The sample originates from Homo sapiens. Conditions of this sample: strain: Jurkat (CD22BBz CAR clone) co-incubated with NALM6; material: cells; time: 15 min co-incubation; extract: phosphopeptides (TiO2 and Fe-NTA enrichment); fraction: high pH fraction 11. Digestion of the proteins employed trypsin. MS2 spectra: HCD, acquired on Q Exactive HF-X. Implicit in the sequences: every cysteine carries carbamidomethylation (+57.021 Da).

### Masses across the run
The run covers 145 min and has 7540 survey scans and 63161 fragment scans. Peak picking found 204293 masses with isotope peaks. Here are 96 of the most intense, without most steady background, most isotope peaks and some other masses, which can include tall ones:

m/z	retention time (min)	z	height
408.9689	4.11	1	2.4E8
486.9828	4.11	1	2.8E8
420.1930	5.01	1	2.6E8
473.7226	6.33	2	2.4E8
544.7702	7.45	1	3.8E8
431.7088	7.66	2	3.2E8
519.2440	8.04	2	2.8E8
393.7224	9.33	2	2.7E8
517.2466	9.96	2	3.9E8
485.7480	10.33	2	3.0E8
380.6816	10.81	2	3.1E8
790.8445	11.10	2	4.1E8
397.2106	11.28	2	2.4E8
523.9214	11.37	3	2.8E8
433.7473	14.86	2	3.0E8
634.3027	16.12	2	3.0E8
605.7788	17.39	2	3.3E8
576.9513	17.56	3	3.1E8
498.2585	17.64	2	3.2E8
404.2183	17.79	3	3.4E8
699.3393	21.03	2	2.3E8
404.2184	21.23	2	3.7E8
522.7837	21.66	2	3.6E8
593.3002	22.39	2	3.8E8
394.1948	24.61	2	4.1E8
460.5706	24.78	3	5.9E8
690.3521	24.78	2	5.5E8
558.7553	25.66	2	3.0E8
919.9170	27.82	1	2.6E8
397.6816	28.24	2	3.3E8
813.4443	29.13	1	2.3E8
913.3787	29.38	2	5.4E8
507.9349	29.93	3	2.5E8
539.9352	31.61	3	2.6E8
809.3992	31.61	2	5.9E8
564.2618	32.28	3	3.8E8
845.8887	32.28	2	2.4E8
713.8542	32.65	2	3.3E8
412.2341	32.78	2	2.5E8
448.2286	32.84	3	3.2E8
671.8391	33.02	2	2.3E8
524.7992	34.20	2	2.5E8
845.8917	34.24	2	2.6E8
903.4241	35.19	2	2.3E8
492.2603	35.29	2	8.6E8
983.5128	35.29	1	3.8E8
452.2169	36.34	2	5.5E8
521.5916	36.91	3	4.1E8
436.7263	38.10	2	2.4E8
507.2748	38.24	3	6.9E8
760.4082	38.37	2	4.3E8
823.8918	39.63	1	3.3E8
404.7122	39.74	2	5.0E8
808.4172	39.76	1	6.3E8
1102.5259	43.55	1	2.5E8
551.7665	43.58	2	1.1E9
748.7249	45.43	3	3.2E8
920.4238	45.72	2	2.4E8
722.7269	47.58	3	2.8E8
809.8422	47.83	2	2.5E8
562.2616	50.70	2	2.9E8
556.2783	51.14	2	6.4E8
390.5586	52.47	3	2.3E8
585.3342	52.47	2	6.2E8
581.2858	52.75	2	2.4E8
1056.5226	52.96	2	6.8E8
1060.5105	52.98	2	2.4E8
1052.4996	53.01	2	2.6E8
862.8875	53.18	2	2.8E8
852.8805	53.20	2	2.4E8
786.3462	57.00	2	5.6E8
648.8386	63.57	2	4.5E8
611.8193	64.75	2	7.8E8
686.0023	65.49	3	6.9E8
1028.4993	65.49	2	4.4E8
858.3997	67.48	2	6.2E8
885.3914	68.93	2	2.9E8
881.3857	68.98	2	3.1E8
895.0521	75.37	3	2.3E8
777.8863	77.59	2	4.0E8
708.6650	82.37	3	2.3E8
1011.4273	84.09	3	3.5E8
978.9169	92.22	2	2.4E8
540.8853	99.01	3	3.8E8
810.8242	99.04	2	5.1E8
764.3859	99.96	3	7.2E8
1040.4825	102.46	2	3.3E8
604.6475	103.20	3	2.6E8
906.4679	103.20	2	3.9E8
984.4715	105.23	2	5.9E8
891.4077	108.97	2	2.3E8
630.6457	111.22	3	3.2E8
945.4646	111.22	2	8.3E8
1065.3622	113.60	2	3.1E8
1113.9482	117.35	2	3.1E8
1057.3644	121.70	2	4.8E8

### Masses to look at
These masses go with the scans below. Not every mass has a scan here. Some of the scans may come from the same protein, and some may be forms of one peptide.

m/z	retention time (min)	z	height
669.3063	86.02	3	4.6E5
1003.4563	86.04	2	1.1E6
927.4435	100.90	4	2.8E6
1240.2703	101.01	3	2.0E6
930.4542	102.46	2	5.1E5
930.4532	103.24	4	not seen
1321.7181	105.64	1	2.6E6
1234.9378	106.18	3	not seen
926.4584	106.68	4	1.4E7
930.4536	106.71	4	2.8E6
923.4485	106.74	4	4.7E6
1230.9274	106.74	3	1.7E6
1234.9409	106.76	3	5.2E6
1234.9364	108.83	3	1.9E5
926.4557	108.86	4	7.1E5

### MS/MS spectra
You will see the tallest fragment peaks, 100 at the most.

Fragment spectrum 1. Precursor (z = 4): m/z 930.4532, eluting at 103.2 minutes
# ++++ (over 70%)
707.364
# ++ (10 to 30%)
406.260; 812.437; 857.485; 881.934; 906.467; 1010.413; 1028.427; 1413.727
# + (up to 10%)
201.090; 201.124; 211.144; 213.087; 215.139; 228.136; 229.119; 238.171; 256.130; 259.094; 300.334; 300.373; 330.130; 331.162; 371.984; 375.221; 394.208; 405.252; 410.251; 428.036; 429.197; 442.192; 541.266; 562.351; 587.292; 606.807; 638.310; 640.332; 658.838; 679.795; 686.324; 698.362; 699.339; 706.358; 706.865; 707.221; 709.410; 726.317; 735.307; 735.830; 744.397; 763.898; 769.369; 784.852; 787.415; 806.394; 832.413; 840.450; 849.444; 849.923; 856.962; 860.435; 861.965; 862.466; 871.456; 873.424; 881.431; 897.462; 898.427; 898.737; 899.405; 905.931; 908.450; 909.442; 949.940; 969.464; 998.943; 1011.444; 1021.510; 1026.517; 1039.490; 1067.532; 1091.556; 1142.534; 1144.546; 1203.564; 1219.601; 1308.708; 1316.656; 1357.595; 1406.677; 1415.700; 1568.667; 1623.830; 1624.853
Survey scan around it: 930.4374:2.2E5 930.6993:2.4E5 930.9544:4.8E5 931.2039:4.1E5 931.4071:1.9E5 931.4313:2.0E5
Putative peptide: ER[Label:13C(6)]PES[Phospho]PM[Oxidation]VPSEQVVEEAVPLPPQALTTSQDGHR[Label:13C(6)] (99%)
From: FK506-binding protein 15 (FKBP15, Q5T1M5)
Matched peaks:
int. EA 201.09
int. VE-28 201.12
int. PL 211.14
int. LT 215.14
int. QV 228.14
int. VE 229.12
int. EE 259.09
int. EEA 330.13
y3 375.22
int. PPQA 394.21
int. PLPP 405.25
int. VEEA 429.20
int. PSEQ 442.19
int. PSEQV 541.27
b5-98 587.29
int. PSEQVV 640.33
y12^2 658.84
b12-98^2 686.32
y13-18^2 698.36
y13^2 707.36
b12^2 735.31
y14^2 763.90
b13^2 784.85
y7 806.39
y15^2 812.44
b15-98^2 849.92
y16^2 861.97
y16^2+i 862.47
b17-98^2 949.94
b17^2 998.94
b8-18 1010.41
y19^2 1026.52
b8 1028.43
y20-17^2 1067.53
y10 1091.56
b20-18^2 1144.55
y11 1219.60
y12 1316.66
b25^2 1406.68
y13 1413.73
b13 1568.67
y15 1623.83

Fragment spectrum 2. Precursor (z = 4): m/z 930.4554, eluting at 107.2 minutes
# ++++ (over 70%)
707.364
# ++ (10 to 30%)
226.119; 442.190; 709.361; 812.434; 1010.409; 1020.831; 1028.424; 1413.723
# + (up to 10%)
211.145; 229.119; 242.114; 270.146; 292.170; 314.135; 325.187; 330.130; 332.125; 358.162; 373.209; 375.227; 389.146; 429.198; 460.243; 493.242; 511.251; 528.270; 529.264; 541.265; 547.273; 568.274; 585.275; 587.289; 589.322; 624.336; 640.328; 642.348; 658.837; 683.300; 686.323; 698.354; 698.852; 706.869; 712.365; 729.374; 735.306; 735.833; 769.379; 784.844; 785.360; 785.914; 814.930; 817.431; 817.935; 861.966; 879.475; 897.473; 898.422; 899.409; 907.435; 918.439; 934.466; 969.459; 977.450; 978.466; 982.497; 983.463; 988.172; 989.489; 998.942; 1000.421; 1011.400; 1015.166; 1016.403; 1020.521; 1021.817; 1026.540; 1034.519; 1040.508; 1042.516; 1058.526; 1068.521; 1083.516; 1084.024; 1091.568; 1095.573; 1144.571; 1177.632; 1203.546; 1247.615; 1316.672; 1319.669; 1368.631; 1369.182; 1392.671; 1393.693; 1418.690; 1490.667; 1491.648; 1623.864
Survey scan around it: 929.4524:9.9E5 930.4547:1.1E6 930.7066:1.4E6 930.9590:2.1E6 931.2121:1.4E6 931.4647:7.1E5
Same precursor as scan 1, but 4 min later. Recurring here: scan 1's y12, y12^2, y13, y13^2, y15, y15^2, y16^2 and y19^2.
Putative peptide: ER[Label:13C(6)]PES[Phospho]PM[Oxidation]VPSEQVVEEAVPLPPQALTTSQDGHR[Label:13C(6)] (90%)
From: FK506-binding protein 15 (FKBP15, Q5T1M5)
Matched peaks:
int. PL 211.15
int. PQ 226.12
int. VE 229.12
b2 292.17
int. PSE 314.14
int. EEA 330.13
int. VEE 358.16
int. VEEA 429.20
int. PSEQV 541.27
b5-98 587.29
int. PSEQVV 640.33
y12^2 658.84
b12-98^2 686.32
y13-18^2 698.35
y13-17^2 698.85
y13^2 707.36
b12^2 735.31
b13^2 784.84
y15^2 812.43
y16^2 861.97
y8 907.44
b17^2 998.94
b8-18 1010.41
b8-17 1011.40
y9 1020.52
y19^2 1026.54
b8 1028.42
y10 1091.57
y12 1316.67
y13 1413.72
y15 1623.86

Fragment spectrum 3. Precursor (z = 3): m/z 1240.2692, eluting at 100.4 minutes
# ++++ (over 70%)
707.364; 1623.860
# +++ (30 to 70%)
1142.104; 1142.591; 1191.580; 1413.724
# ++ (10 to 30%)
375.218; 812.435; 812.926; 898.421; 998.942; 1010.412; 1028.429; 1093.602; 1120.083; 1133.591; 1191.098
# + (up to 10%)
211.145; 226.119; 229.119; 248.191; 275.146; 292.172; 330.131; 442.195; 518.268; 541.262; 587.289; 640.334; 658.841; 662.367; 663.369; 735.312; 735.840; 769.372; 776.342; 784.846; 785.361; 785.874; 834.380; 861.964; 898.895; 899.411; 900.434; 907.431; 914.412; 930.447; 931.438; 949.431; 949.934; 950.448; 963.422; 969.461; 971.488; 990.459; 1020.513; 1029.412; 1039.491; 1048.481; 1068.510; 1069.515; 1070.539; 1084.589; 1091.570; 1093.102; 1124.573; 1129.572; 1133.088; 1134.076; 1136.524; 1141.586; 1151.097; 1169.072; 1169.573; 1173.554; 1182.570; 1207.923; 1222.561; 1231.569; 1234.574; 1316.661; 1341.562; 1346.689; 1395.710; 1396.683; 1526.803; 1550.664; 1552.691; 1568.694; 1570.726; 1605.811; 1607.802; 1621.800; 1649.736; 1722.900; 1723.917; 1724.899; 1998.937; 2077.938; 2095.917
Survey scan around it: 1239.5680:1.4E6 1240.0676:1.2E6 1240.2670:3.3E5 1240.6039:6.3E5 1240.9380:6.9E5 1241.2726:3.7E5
The same neutral mass as scan 1, in a different charge state, but 3 min earlier. Recurring here: scan 1's y10, y12, y12^2, y13, y13^2, y15, y15^2 and y16^2.
Putative peptide: ER[Label:13C(6)]PES[Phospho]PM[Oxidation]VPSEQVVEEAVPLPPQALTTSQDGHR[Label:13C(6)] (99%)
From: FK506-binding protein 15 (FKBP15, Q5T1M5)
Matched peaks:
int. PL 211.15
int. PQ 226.12
int. VE 229.12
b2-17 275.15
b2 292.17
int. EEA 330.13
y3 375.22
int. PSEQ 442.20
b4 518.27
int. PSEQV 541.26
b5-98 587.29
int. PSEQVV 640.33
y12^2 658.84
y13^2 707.36
b12^2 735.31
b13-98^2 735.84
b13-17^2 776.34
b13^2 784.85
y15^2 812.44
b14^2 834.38
y16^2 861.96
b15^2 898.90
y8 907.43
b16-98^2 914.41
b8-98 930.45
b17-98^2 949.93
b16^2 963.42
b17^2 998.94
b8-18 1010.41
y9 1020.51
b8 1028.43
b18^2 1048.48
y10 1091.57
prec-17^3 1234.57
y12 1316.66
b11 1341.56
y26^2 1395.71
y13-17 1396.68
y13 1413.72
y14 1526.80
b13-18 1550.66
b13 1568.69
y15 1623.86
b14-18 1649.74
y16 1722.90
y16+i 1723.92
b18-18 2077.94
b18 2095.92

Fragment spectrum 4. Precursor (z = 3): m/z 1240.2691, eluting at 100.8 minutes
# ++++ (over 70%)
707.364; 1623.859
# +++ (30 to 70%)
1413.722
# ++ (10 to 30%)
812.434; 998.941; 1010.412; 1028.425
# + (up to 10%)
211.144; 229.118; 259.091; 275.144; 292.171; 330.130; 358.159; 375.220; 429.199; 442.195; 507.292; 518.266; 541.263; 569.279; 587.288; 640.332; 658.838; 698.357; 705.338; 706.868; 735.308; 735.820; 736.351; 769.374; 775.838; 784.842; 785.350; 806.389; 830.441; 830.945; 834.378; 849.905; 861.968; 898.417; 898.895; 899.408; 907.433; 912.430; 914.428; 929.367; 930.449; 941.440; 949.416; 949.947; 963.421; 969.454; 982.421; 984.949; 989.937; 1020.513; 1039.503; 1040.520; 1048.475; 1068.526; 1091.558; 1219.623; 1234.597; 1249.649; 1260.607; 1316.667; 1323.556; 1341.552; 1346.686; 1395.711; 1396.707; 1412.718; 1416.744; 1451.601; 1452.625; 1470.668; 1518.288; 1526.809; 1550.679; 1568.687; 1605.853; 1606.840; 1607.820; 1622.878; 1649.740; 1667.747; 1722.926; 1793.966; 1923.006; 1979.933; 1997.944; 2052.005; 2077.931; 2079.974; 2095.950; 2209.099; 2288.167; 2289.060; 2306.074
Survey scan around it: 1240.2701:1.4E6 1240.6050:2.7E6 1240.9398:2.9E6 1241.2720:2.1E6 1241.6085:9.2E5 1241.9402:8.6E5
Same precursor as scan 3 and at about the same time. Recurring here: that scan's y13, y13^2, y14, y15, y15^2, y16, y16^2 and y26^2.
Putative peptide: ER[Label:13C(6)]PES[Phospho]PM[Oxidation]VPSEQVVEEAVPLPPQALTTSQDGHR[Label:13C(6)] (99%)
From: FK506-binding protein 15 (FKBP15, Q5T1M5)
Matched peaks:
int. PL 211.14
int. VE 229.12
int. EE 259.09
b2-17 275.14
b2 292.17
int. EEA 330.13
int. VEE 358.16
y3 375.22
int. VEEA 429.20
int. PSEQ 442.20
int. PPQAL 507.29
b4 518.27
int. PSEQV 541.26
b5-98 587.29
int. PSEQVV 640.33
y12^2 658.84
y13-18^2 698.36
y6 705.34
y13^2 707.36
b12^2 735.31
b13-18^2 775.84
b13^2 784.84
b13^2+i 785.35
y7 806.39
y15^2 812.43
b14^2 834.38
b15-98^2 849.91
y16^2 861.97
b15^2 898.90
y8 907.43
b16-98^2 914.43
b8-98 930.45
b17-98^2 949.95
b16^2 963.42
b17-18^2 989.94
b17^2 998.94
b8-18 1010.41
y9 1020.51
b8 1028.43
b18^2 1048.48
y10 1091.56
y11 1219.62
prec-17^3 1234.60
y12 1316.67
b11 1341.55
y26^2 1395.71
y13-17 1396.71
y13 1413.72
b12-18 1451.60
y14 1526.81
b13-18 1550.68
b13 1568.69
y15-18 1605.85
y15-17 1606.84
y15 1623.86
b14-18 1649.74
b14 1667.75
y16 1722.93
y17 1793.97
y18 1923.01
b18-98 1997.94
b18-18 2077.93
b18 2095.95
b20-17 2289.06
b20 2306.07

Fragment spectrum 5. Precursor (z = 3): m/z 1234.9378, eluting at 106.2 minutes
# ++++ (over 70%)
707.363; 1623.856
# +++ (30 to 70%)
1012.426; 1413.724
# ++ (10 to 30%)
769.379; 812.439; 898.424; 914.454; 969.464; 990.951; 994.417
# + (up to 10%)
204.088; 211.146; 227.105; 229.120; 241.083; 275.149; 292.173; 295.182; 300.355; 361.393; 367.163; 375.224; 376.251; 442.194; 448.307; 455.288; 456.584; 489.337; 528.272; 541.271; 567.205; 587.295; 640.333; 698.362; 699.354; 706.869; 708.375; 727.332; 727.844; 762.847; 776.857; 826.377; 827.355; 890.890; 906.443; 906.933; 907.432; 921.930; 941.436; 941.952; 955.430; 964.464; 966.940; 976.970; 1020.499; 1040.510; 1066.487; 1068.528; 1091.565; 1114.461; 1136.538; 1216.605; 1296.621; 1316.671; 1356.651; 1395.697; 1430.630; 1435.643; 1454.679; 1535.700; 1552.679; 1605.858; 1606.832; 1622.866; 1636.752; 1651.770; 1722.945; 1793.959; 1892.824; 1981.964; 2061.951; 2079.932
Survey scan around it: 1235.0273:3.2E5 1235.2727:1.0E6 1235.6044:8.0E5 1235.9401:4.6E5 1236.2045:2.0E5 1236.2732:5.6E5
Compared with scan 1, the neutral mass is about 15.99 Da lighter. The peaks in common include that scan's y3, y10, y12, y13, y13^2, y15 and y15^2. Moved by the same mass, divided by the ion's charge: scan 1's b8 to 1012.43, b13 to 1552.68, b13^2 to 776.86, b17^2 to 990.95.
Putative peptide: ER[Label:13C(6)]PES[Phospho]PMVPSEQVVEEAVPLPPQALTTSQDGHR[Label:13C(6)] (99%)
From: FK506-binding protein 15 (FKBP15, Q5T1M5)
Matched peaks:
int. PL 211.15
int. PE 227.11
int. VE 229.12
b2-17 275.15
b2 292.17
y3 375.22
int. PSEQ 442.19
b5-98 587.30
int. PSEQVV 640.33
y13-18^2 698.36
y13^2 707.36
b13-98^2 727.84
b13^2 776.86
y15^2 812.44
b14^2 826.38
b15^2 890.89
b16-98^2 906.44
y8 907.43
b8-98 914.45
b17-98^2 941.95
b16^2 955.43
b17^2 990.95
b8-18 994.42
b8 1012.43
y9 1020.50
y10 1091.57
b20-18^2 1136.54
y12 1316.67
y26^2 1395.70
y13 1413.72
b13-98 1454.68
b13 1552.68
y15-18 1605.86
y15-17 1606.83
y15 1623.86
b14 1651.77
y16 1722.95
y17 1793.96
b16-17 1892.82
b18-98 1981.96
b18-18 2061.95
b18 2079.93

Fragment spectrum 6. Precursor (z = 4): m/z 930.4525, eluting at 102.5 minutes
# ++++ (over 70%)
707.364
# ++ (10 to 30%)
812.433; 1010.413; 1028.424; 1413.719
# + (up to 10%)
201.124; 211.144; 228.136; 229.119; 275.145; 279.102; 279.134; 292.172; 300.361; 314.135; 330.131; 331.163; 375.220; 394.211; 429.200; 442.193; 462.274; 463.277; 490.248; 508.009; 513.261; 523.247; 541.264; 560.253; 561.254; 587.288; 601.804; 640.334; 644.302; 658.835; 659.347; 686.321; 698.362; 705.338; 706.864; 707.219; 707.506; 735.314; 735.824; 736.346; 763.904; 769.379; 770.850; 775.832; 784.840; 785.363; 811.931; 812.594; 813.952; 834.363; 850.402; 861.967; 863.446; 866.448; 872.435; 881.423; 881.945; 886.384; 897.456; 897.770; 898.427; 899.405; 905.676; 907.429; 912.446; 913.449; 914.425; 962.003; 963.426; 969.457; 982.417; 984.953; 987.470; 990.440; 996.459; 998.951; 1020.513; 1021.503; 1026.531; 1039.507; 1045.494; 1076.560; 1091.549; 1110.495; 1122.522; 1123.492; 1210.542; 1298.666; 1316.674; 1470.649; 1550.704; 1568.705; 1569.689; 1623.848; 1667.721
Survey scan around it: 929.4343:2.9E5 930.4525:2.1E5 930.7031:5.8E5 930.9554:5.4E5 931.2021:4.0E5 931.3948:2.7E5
The same precursor as scan 1. Shared peaks include scan 1's y12^2, y13, y13^2, y14^2, y15, y15^2, y16^2 and y19^2.
Putative peptide: ER[Label:13C(6)]PES[Phospho]PM[Oxidation]VPSEQVVEEAVPLPPQALTTSQDGHR[Label:13C(6)] (99%)
From: FK506-binding protein 15 (FKBP15, Q5T1M5)
Matched peaks:
int. VE-28 201.12
int. PL 211.14
int. QV 228.14
int. VE 229.12
b2-17 275.15
b2 292.17
int. PSE 314.14
int. EEA 330.13
y3 375.22
int. PPQA 394.21
int. VEEA 429.20
int. PSEQ 442.19
y4 490.25
int. PSEQV 541.26
b5-98 587.29
y11-17^2 601.80
int. PSEQVV 640.33
y12^2 658.84
b12-98^2 686.32
y13-18^2 698.36
y6 705.34
y13^2 707.36
b12^2 735.31
y14^2 763.90
b13-18^2 775.83
b13^2 784.84
y15^2 812.43
b14^2 834.36
y16^2 861.97
y8 907.43
b16-98^2 914.43
y18^2 962.00
b16^2 963.43
b17-17^2 990.44
b17^2 998.95
b8-18 1010.41
y9 1020.51
y19^2 1026.53
b8 1028.42
y10 1091.55
y12-18 1298.67
y12 1316.67
y13 1413.72
b13 1568.71
y15 1623.85
b14 1667.72

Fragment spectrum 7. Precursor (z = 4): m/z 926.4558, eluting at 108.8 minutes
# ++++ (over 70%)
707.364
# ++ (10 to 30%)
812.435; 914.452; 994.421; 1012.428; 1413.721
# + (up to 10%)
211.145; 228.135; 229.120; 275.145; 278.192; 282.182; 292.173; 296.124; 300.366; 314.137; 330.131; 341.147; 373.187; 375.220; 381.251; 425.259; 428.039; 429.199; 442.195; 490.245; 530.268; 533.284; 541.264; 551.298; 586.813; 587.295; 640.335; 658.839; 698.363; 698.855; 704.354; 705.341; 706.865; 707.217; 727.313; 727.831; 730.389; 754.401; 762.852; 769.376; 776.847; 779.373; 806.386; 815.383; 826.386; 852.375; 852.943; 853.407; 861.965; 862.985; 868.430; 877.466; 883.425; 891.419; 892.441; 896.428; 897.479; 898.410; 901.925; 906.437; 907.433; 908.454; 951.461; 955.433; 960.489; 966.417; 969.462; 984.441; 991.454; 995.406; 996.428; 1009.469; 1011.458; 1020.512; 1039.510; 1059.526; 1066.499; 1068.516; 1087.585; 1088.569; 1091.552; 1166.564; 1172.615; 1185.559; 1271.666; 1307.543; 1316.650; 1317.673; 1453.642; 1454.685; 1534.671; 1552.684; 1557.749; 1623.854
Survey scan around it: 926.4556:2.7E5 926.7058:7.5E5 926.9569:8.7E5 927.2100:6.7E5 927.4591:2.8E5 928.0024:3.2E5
The same neutral mass as scan 5, at another charge, but 3 min later. Recurring here: scan 5's y8, y9, y10, y12, y13, y13^2, y15 and y15^2.
Putative peptide: ER[Label:13C(6)]PES[Phospho]PMVPSEQVVEEAVPLPPQALTTSQDGHR[Label:13C(6)] (99%)
From: FK506-binding protein 15 (FKBP15, Q5T1M5)
Matched peaks:
int. PL 211.15
int. QV 228.14
int. VE 229.12
b2-17 275.15
b2 292.17
int. PSE-18 296.12
int. PSE 314.14
int. EEA 330.13
y3 375.22
int. AVPL 381.25
int. VEEA 429.20
int. PSEQ 442.20
y4 490.25
int. PSEQV 541.26
b5-98 587.30
int. PSEQVV 640.34
y12^2 658.84
y13-18^2 698.36
y13-17^2 698.86
y6 705.34
y13^2 707.36
b12^2 727.31
b13^2 776.85
y7 806.39
y15^2 812.44
b7-98 815.38
b14^2 826.39
y16^2 861.97
y17^2 897.48
b16-98^2 906.44
y8 907.43
b8-98 914.45
b16^2 955.43
b8-18 994.42
b8-17 995.41
b8 1012.43
y9 1020.51
y10 1091.55
b21-17^2 1185.56
b11-18 1307.54
y12 1316.65
y13 1413.72
b13-18 1534.67
b13 1552.68
y15 1623.85

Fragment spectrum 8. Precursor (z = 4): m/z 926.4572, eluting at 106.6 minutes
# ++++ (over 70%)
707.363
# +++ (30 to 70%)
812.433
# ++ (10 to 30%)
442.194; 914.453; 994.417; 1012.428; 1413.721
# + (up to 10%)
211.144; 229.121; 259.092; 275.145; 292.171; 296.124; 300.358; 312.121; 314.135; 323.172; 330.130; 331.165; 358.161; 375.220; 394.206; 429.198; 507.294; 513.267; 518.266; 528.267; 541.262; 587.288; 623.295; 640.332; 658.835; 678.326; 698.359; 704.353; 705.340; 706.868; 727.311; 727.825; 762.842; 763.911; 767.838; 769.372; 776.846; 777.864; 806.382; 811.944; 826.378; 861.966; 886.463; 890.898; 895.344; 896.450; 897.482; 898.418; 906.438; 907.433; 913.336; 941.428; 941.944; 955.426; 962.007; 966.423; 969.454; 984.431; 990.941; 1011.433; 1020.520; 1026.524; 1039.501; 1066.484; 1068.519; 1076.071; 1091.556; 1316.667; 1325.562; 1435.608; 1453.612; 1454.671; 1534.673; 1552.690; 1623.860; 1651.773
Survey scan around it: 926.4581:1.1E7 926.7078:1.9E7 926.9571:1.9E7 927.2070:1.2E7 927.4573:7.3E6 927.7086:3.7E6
Same precursor as scan 7, but 2 min earlier. Recurring here: that scan's y12, y12^2, y13, y13^2, y15, y15^2, y16^2 and y17^2.
Putative peptide: ER[Label:13C(6)]PES[Phospho]PMVPSEQVVEEAVPLPPQALTTSQDGHR[Label:13C(6)] (99%)
From: FK506-binding protein 15 (FKBP15, Q5T1M5)
Matched peaks:
int. PL 211.14
int. VE 229.12
int. EE 259.09
b2-17 275.15
b2 292.17
int. PSE-18 296.12
int. EEA-18 312.12
int. PSE 314.14
int. PPQ 323.17
int. EEA 330.13
int. VEE 358.16
y3 375.22
int. PPQA 394.21
int. VEEA 429.20
int. PSEQ 442.19
int. PPQAL 507.29
b4 518.27
int. PSEQV 541.26
b5-98 587.29
int. PSEQVV 640.33
y12^2 658.84
b12-98^2 678.33
y13-18^2 698.36
y6 705.34
y13^2 707.36
b12^2 727.31
y14^2 763.91
b13-18^2 767.84
b13^2 776.85
y7 806.38
y15^2 812.43
b14^2 826.38
y16^2 861.97
b15^2 890.90
b7-18 895.34
y17^2 897.48
b16-98^2 906.44
y8 907.43
b8-98 914.45
b17-98^2 941.94
b16^2 955.43
y18^2 962.01
a8 984.43
b17^2 990.94
b8-18 994.42
b8 1012.43
y9 1020.52
y19^2 1026.52
y20^2 1076.07
y10 1091.56
y12 1316.67
b11 1325.56
y13 1413.72
b12-18 1435.61
b12 1453.61
b13-18 1534.67
b13 1552.69
y15 1623.86

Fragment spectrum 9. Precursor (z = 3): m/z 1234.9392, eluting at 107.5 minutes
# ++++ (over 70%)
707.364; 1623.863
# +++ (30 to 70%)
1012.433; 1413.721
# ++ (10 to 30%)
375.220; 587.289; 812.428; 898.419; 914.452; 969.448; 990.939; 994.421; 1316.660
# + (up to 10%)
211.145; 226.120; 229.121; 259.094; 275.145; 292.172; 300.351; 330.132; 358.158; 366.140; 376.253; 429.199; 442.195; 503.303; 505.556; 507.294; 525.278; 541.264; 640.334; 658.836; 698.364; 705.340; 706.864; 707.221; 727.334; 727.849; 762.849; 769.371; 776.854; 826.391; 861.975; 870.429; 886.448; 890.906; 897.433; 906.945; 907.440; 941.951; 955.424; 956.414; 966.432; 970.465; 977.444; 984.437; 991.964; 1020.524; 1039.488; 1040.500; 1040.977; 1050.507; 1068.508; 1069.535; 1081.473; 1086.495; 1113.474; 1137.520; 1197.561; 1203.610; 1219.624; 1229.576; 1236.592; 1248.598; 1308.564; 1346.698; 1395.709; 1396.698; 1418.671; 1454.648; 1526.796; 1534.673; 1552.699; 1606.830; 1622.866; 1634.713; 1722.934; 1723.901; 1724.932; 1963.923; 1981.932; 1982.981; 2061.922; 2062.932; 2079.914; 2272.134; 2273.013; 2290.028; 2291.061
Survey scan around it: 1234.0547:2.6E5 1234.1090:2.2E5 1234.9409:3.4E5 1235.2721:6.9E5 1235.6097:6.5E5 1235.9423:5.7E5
The same neutral mass as scan 7, in a different charge state. The peaks in common include that scan's y9, y12, y12^2, y13, y13^2, y15, y15^2 and y16^2.
Putative peptide: ER[Label:13C(6)]PES[Phospho]PMVPSEQVVEEAVPLPPQALTTSQDGHR[Label:13C(6)] (99%)
From: FK506-binding protein 15 (FKBP15, Q5T1M5)
Matched peaks:
int. PL 211.15
int. PQ 226.12
int. VE 229.12
int. EE 259.09
b2-17 275.15
b2 292.17
int. EEA 330.13
y3 375.22
int. VEEA 429.20
int. PSEQ 442.20
int. PPQAL 507.29
int. PSEQV 541.26
b5-98 587.29
int. PSEQVV 640.33
y12^2 658.84
y13-18^2 698.36
y6 705.34
y13^2 707.36
b13-98^2 727.85
b13^2 776.85
y15^2 812.43
b14^2 826.39
y16^2 861.98
b15^2 890.91
y8 907.44
b8-98 914.45
b17-98^2 941.95
b16^2 955.42
a8 984.44
b17^2 990.94
b8-18 994.42
b8 1012.43
y9 1020.52
y11 1219.62
y12 1316.66
y26^2 1395.71
y13-17 1396.70
y13 1413.72
y14 1526.80
b13-18 1534.67
b13 1552.70
y15-17 1606.83
y15 1623.86
b14-17 1634.71
y16 1722.93
b18-98 1981.93
b18-18 2061.92
b18-17 2062.93
b18 2079.91
b20-17 2273.01

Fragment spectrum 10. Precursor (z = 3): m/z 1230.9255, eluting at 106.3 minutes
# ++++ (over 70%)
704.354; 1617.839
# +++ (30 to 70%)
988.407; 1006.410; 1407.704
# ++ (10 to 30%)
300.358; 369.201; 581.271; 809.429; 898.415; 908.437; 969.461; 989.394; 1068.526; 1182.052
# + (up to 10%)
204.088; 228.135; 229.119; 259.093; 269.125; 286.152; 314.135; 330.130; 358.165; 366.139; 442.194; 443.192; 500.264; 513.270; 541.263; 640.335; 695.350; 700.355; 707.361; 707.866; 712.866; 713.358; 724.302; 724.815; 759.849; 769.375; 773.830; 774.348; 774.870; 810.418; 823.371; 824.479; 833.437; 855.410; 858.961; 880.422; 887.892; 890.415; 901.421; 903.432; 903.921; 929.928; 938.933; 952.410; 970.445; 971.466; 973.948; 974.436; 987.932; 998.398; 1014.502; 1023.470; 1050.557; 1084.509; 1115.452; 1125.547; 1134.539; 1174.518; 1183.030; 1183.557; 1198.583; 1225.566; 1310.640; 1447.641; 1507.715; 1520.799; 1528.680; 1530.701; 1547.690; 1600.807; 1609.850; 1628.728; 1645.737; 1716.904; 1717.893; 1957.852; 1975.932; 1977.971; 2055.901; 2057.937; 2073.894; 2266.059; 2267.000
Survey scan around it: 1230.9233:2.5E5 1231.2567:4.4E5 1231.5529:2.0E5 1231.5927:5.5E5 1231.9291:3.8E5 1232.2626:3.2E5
Putative peptide: ERPES[Phospho]PMVPSEQVVEEAVPLPPQALTTSQDGHR (99%)
From: FK506-binding protein 15 (FKBP15, Q5T1M5)
Matched peaks:
int. QV 228.14
int. VE 229.12
int. EE 259.09
b2-17 269.13
b2 286.15
int. PSE 314.14
int. EEA 330.13
int. VEE 358.17
y3 369.20
int. PSEQ 442.19
int. PSEQV 541.26
b5-98 581.27
int. PSEQVV 640.34
y13-18^2 695.35
y13^2 704.35
b12^2 724.30
b13^2 773.83
y15^2 809.43
b14^2 823.37
y16^2 858.96
b15^2 887.89
y8 901.42
b16-98^2 903.43
b8-98 908.44
b16^2 952.41
b17^2 987.93
b8-18 988.41
b8 1006.41
y9 1014.50
b21-18^2 1182.05
y12 1310.64
y13 1407.70
y14 1520.80
y15-17 1600.81
y15 1617.84
b14 1645.74
y16 1716.90
y16+i 1717.89
b18-98 1975.93
b18-18 2055.90
b20-18 2266.06

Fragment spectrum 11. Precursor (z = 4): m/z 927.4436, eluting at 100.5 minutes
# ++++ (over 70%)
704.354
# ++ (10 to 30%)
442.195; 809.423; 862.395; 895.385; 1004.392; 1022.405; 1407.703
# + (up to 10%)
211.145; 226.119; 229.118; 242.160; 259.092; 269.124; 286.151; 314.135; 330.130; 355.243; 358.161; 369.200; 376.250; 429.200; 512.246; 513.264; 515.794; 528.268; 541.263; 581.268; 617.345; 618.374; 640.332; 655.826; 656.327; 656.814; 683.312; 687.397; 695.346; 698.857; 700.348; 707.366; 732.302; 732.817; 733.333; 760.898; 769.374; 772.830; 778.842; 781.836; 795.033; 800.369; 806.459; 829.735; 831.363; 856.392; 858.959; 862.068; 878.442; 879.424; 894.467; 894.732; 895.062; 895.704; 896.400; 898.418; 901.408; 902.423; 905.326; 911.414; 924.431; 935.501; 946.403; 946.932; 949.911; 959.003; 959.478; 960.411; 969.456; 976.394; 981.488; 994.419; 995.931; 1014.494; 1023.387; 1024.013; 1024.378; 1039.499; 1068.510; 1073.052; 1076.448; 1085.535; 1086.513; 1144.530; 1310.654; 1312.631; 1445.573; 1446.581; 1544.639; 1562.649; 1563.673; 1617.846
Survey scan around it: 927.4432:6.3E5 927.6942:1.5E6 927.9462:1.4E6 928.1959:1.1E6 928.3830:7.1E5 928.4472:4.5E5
Against scan 10, the neutral mass is about 15.99 Da heavier. Shared peaks include that scan's y8, y9, y12, y13, y13^2, y15, y15^2 and y16^2. Shifted by that mass, divided by the ion's charge: scan 10's b8 to 1022.41, b12^2 to 732.30, b13^2 to 781.84, b14^2 to 831.36, b16^2 to 960.41.
Putative peptide: ERPES[Phospho]PM[Oxidation]VPSEQVVEEAVPLPPQALTTSQDGHR (99%)
From: FK506-binding protein 15 (FKBP15, Q5T1M5)
Matched peaks:
int. PL 211.15
int. PQ 226.12
int. VE 229.12
int. EE 259.09
b2-17 269.12
b2 286.15
int. PSE 314.14
int. EEA 330.13
int. VEE 358.16
y3 369.20
int. VEEA 429.20
int. PSEQ 442.20
b4 512.25
int. PSEQV 541.26
b5-98 581.27
int. PSEQVV 640.33
y12^2 655.83
y12^2+i 656.33
b12-98^2 683.31
y13-18^2 695.35
y13^2 704.35
b12^2 732.30
y14^2 760.90
b13-18^2 772.83
b13^2 781.84
y7 800.37
y15^2 809.42
b14^2 831.36
y16^2 858.96
y17^2 894.47
y8 901.41
b7-18 905.33
b16-98^2 911.41
b8-98 924.43
b17-98^2 946.93
y18^2 959.00
b16^2 960.41
b17^2 995.93
b8-18 1004.39
y9 1014.49
b8 1022.41
y10-17 1068.51
y20^2 1073.05
y10 1085.54
y12 1310.65
y13 1407.70
b12-18 1445.57
b12-17 1446.58
b13-18 1544.64
b13 1562.65
y15 1617.85

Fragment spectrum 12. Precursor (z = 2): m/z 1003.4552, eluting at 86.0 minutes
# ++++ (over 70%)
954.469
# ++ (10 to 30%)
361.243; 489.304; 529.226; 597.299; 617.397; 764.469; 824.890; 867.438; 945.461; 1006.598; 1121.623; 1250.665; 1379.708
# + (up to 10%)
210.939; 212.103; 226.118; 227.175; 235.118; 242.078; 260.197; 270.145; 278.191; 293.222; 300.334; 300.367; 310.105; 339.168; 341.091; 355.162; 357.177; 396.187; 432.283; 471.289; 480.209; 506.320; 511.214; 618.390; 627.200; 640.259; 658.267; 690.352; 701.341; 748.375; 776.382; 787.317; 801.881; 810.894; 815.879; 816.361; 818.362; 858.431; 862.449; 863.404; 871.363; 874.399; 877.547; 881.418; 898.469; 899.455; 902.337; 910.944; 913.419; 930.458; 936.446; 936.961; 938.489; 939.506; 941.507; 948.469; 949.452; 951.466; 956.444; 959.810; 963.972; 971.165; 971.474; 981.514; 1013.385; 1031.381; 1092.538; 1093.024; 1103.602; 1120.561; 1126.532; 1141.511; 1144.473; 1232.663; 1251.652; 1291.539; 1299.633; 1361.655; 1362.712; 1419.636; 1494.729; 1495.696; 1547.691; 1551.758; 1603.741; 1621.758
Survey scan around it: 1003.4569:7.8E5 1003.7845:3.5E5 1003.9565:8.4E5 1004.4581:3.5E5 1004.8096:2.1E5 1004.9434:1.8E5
Putative peptide: SSLS[Phospho]GDEEDELFKGATLK (98%)
From: FK506-binding protein 15 (FKBP15, Q5T1M5)
Matched peaks:
y2 260.20
b3-18 270.15
b4-98 357.18
y3 361.24
y4 432.28
y5-18 471.29
y5 489.30
b6-98 529.23
y6 617.40
b6 627.20
b7-98 658.27
y12^2 690.35
y7 764.47
y14^2 776.38
b8-98 787.32
y15-98^2 810.89
y16-98^2 867.44
y8 877.55
b17-98^2 881.42
b9-98 902.34
y17-98^2 910.94
prec-98^2 954.47
y9 1006.60
b10-98 1031.38
y10-18 1103.60
y10 1121.62
b11-98 1144.47
y11-18 1232.66
y11 1250.67
b12-98 1291.54
y12 1379.71
b13-98 1419.64
y13 1494.73
b15-98 1547.69
y14 1551.76

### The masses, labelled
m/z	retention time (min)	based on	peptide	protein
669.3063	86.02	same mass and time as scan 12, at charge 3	SSLS[Phospho]GDEEDELFKGATLK	FKBP15
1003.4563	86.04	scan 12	SSLS[Phospho]GDEEDELFKGATLK	FKBP15
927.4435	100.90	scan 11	ERPES[Phospho]PM[Oxidation]VPSEQVVEEAVPLPPQALTTSQDGHR	FKBP15
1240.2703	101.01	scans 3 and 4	ER[Label:13C(6)]PES[Phospho]PM[Oxidation]VPSEQVVEEAVPLPPQALTTSQDGHR[Label:13C(6)]	FKBP15
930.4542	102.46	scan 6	ER[Label:13C(6)]PES[Phospho]PM[Oxidation]VPSEQVVEEAVPLPPQALTTSQDGHR[Label:13C(6)]	FKBP15
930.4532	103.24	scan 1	ER[Label:13C(6)]PES[Phospho]PM[Oxidation]VPSEQVVEEAVPLPPQALTTSQDGHR[Label:13C(6)]	FKBP15
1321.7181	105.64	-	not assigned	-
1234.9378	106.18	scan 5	ER[Label:13C(6)]PES[Phospho]PMVPSEQVVEEAVPLPPQALTTSQDGHR[Label:13C(6)]	FKBP15
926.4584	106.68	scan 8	ER[Label:13C(6)]PES[Phospho]PMVPSEQVVEEAVPLPPQALTTSQDGHR[Label:13C(6)]	FKBP15
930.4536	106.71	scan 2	ER[Label:13C(6)]PES[Phospho]PM[Oxidation]VPSEQVVEEAVPLPPQALTTSQDGHR[Label:13C(6)]	FKBP15
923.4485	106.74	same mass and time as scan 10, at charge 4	ERPES[Phospho]PMVPSEQVVEEAVPLPPQALTTSQDGHR	FKBP15
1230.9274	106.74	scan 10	ERPES[Phospho]PMVPSEQVVEEAVPLPPQALTTSQDGHR	FKBP15
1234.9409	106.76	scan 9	ER[Label:13C(6)]PES[Phospho]PMVPSEQVVEEAVPLPPQALTTSQDGHR[Label:13C(6)]	FKBP15
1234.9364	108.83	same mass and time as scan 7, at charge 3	ER[Label:13C(6)]PES[Phospho]PMVPSEQVVEEAVPLPPQALTTSQDGHR[Label:13C(6)]	FKBP15
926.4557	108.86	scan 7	ER[Label:13C(6)]PES[Phospho]PMVPSEQVVEEAVPLPPQALTTSQDGHR[Label:13C(6)]	FKBP15

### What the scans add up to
- Scans 1, 2, 3, 4, 5, 6, 7, 8, 9, 10, 11 and 12: 2 peptides of FK506-binding protein 15 (FKBP15, Q5T1M5). These scans cover residues 975-1007 and 1161-1178 of its 1219 residues.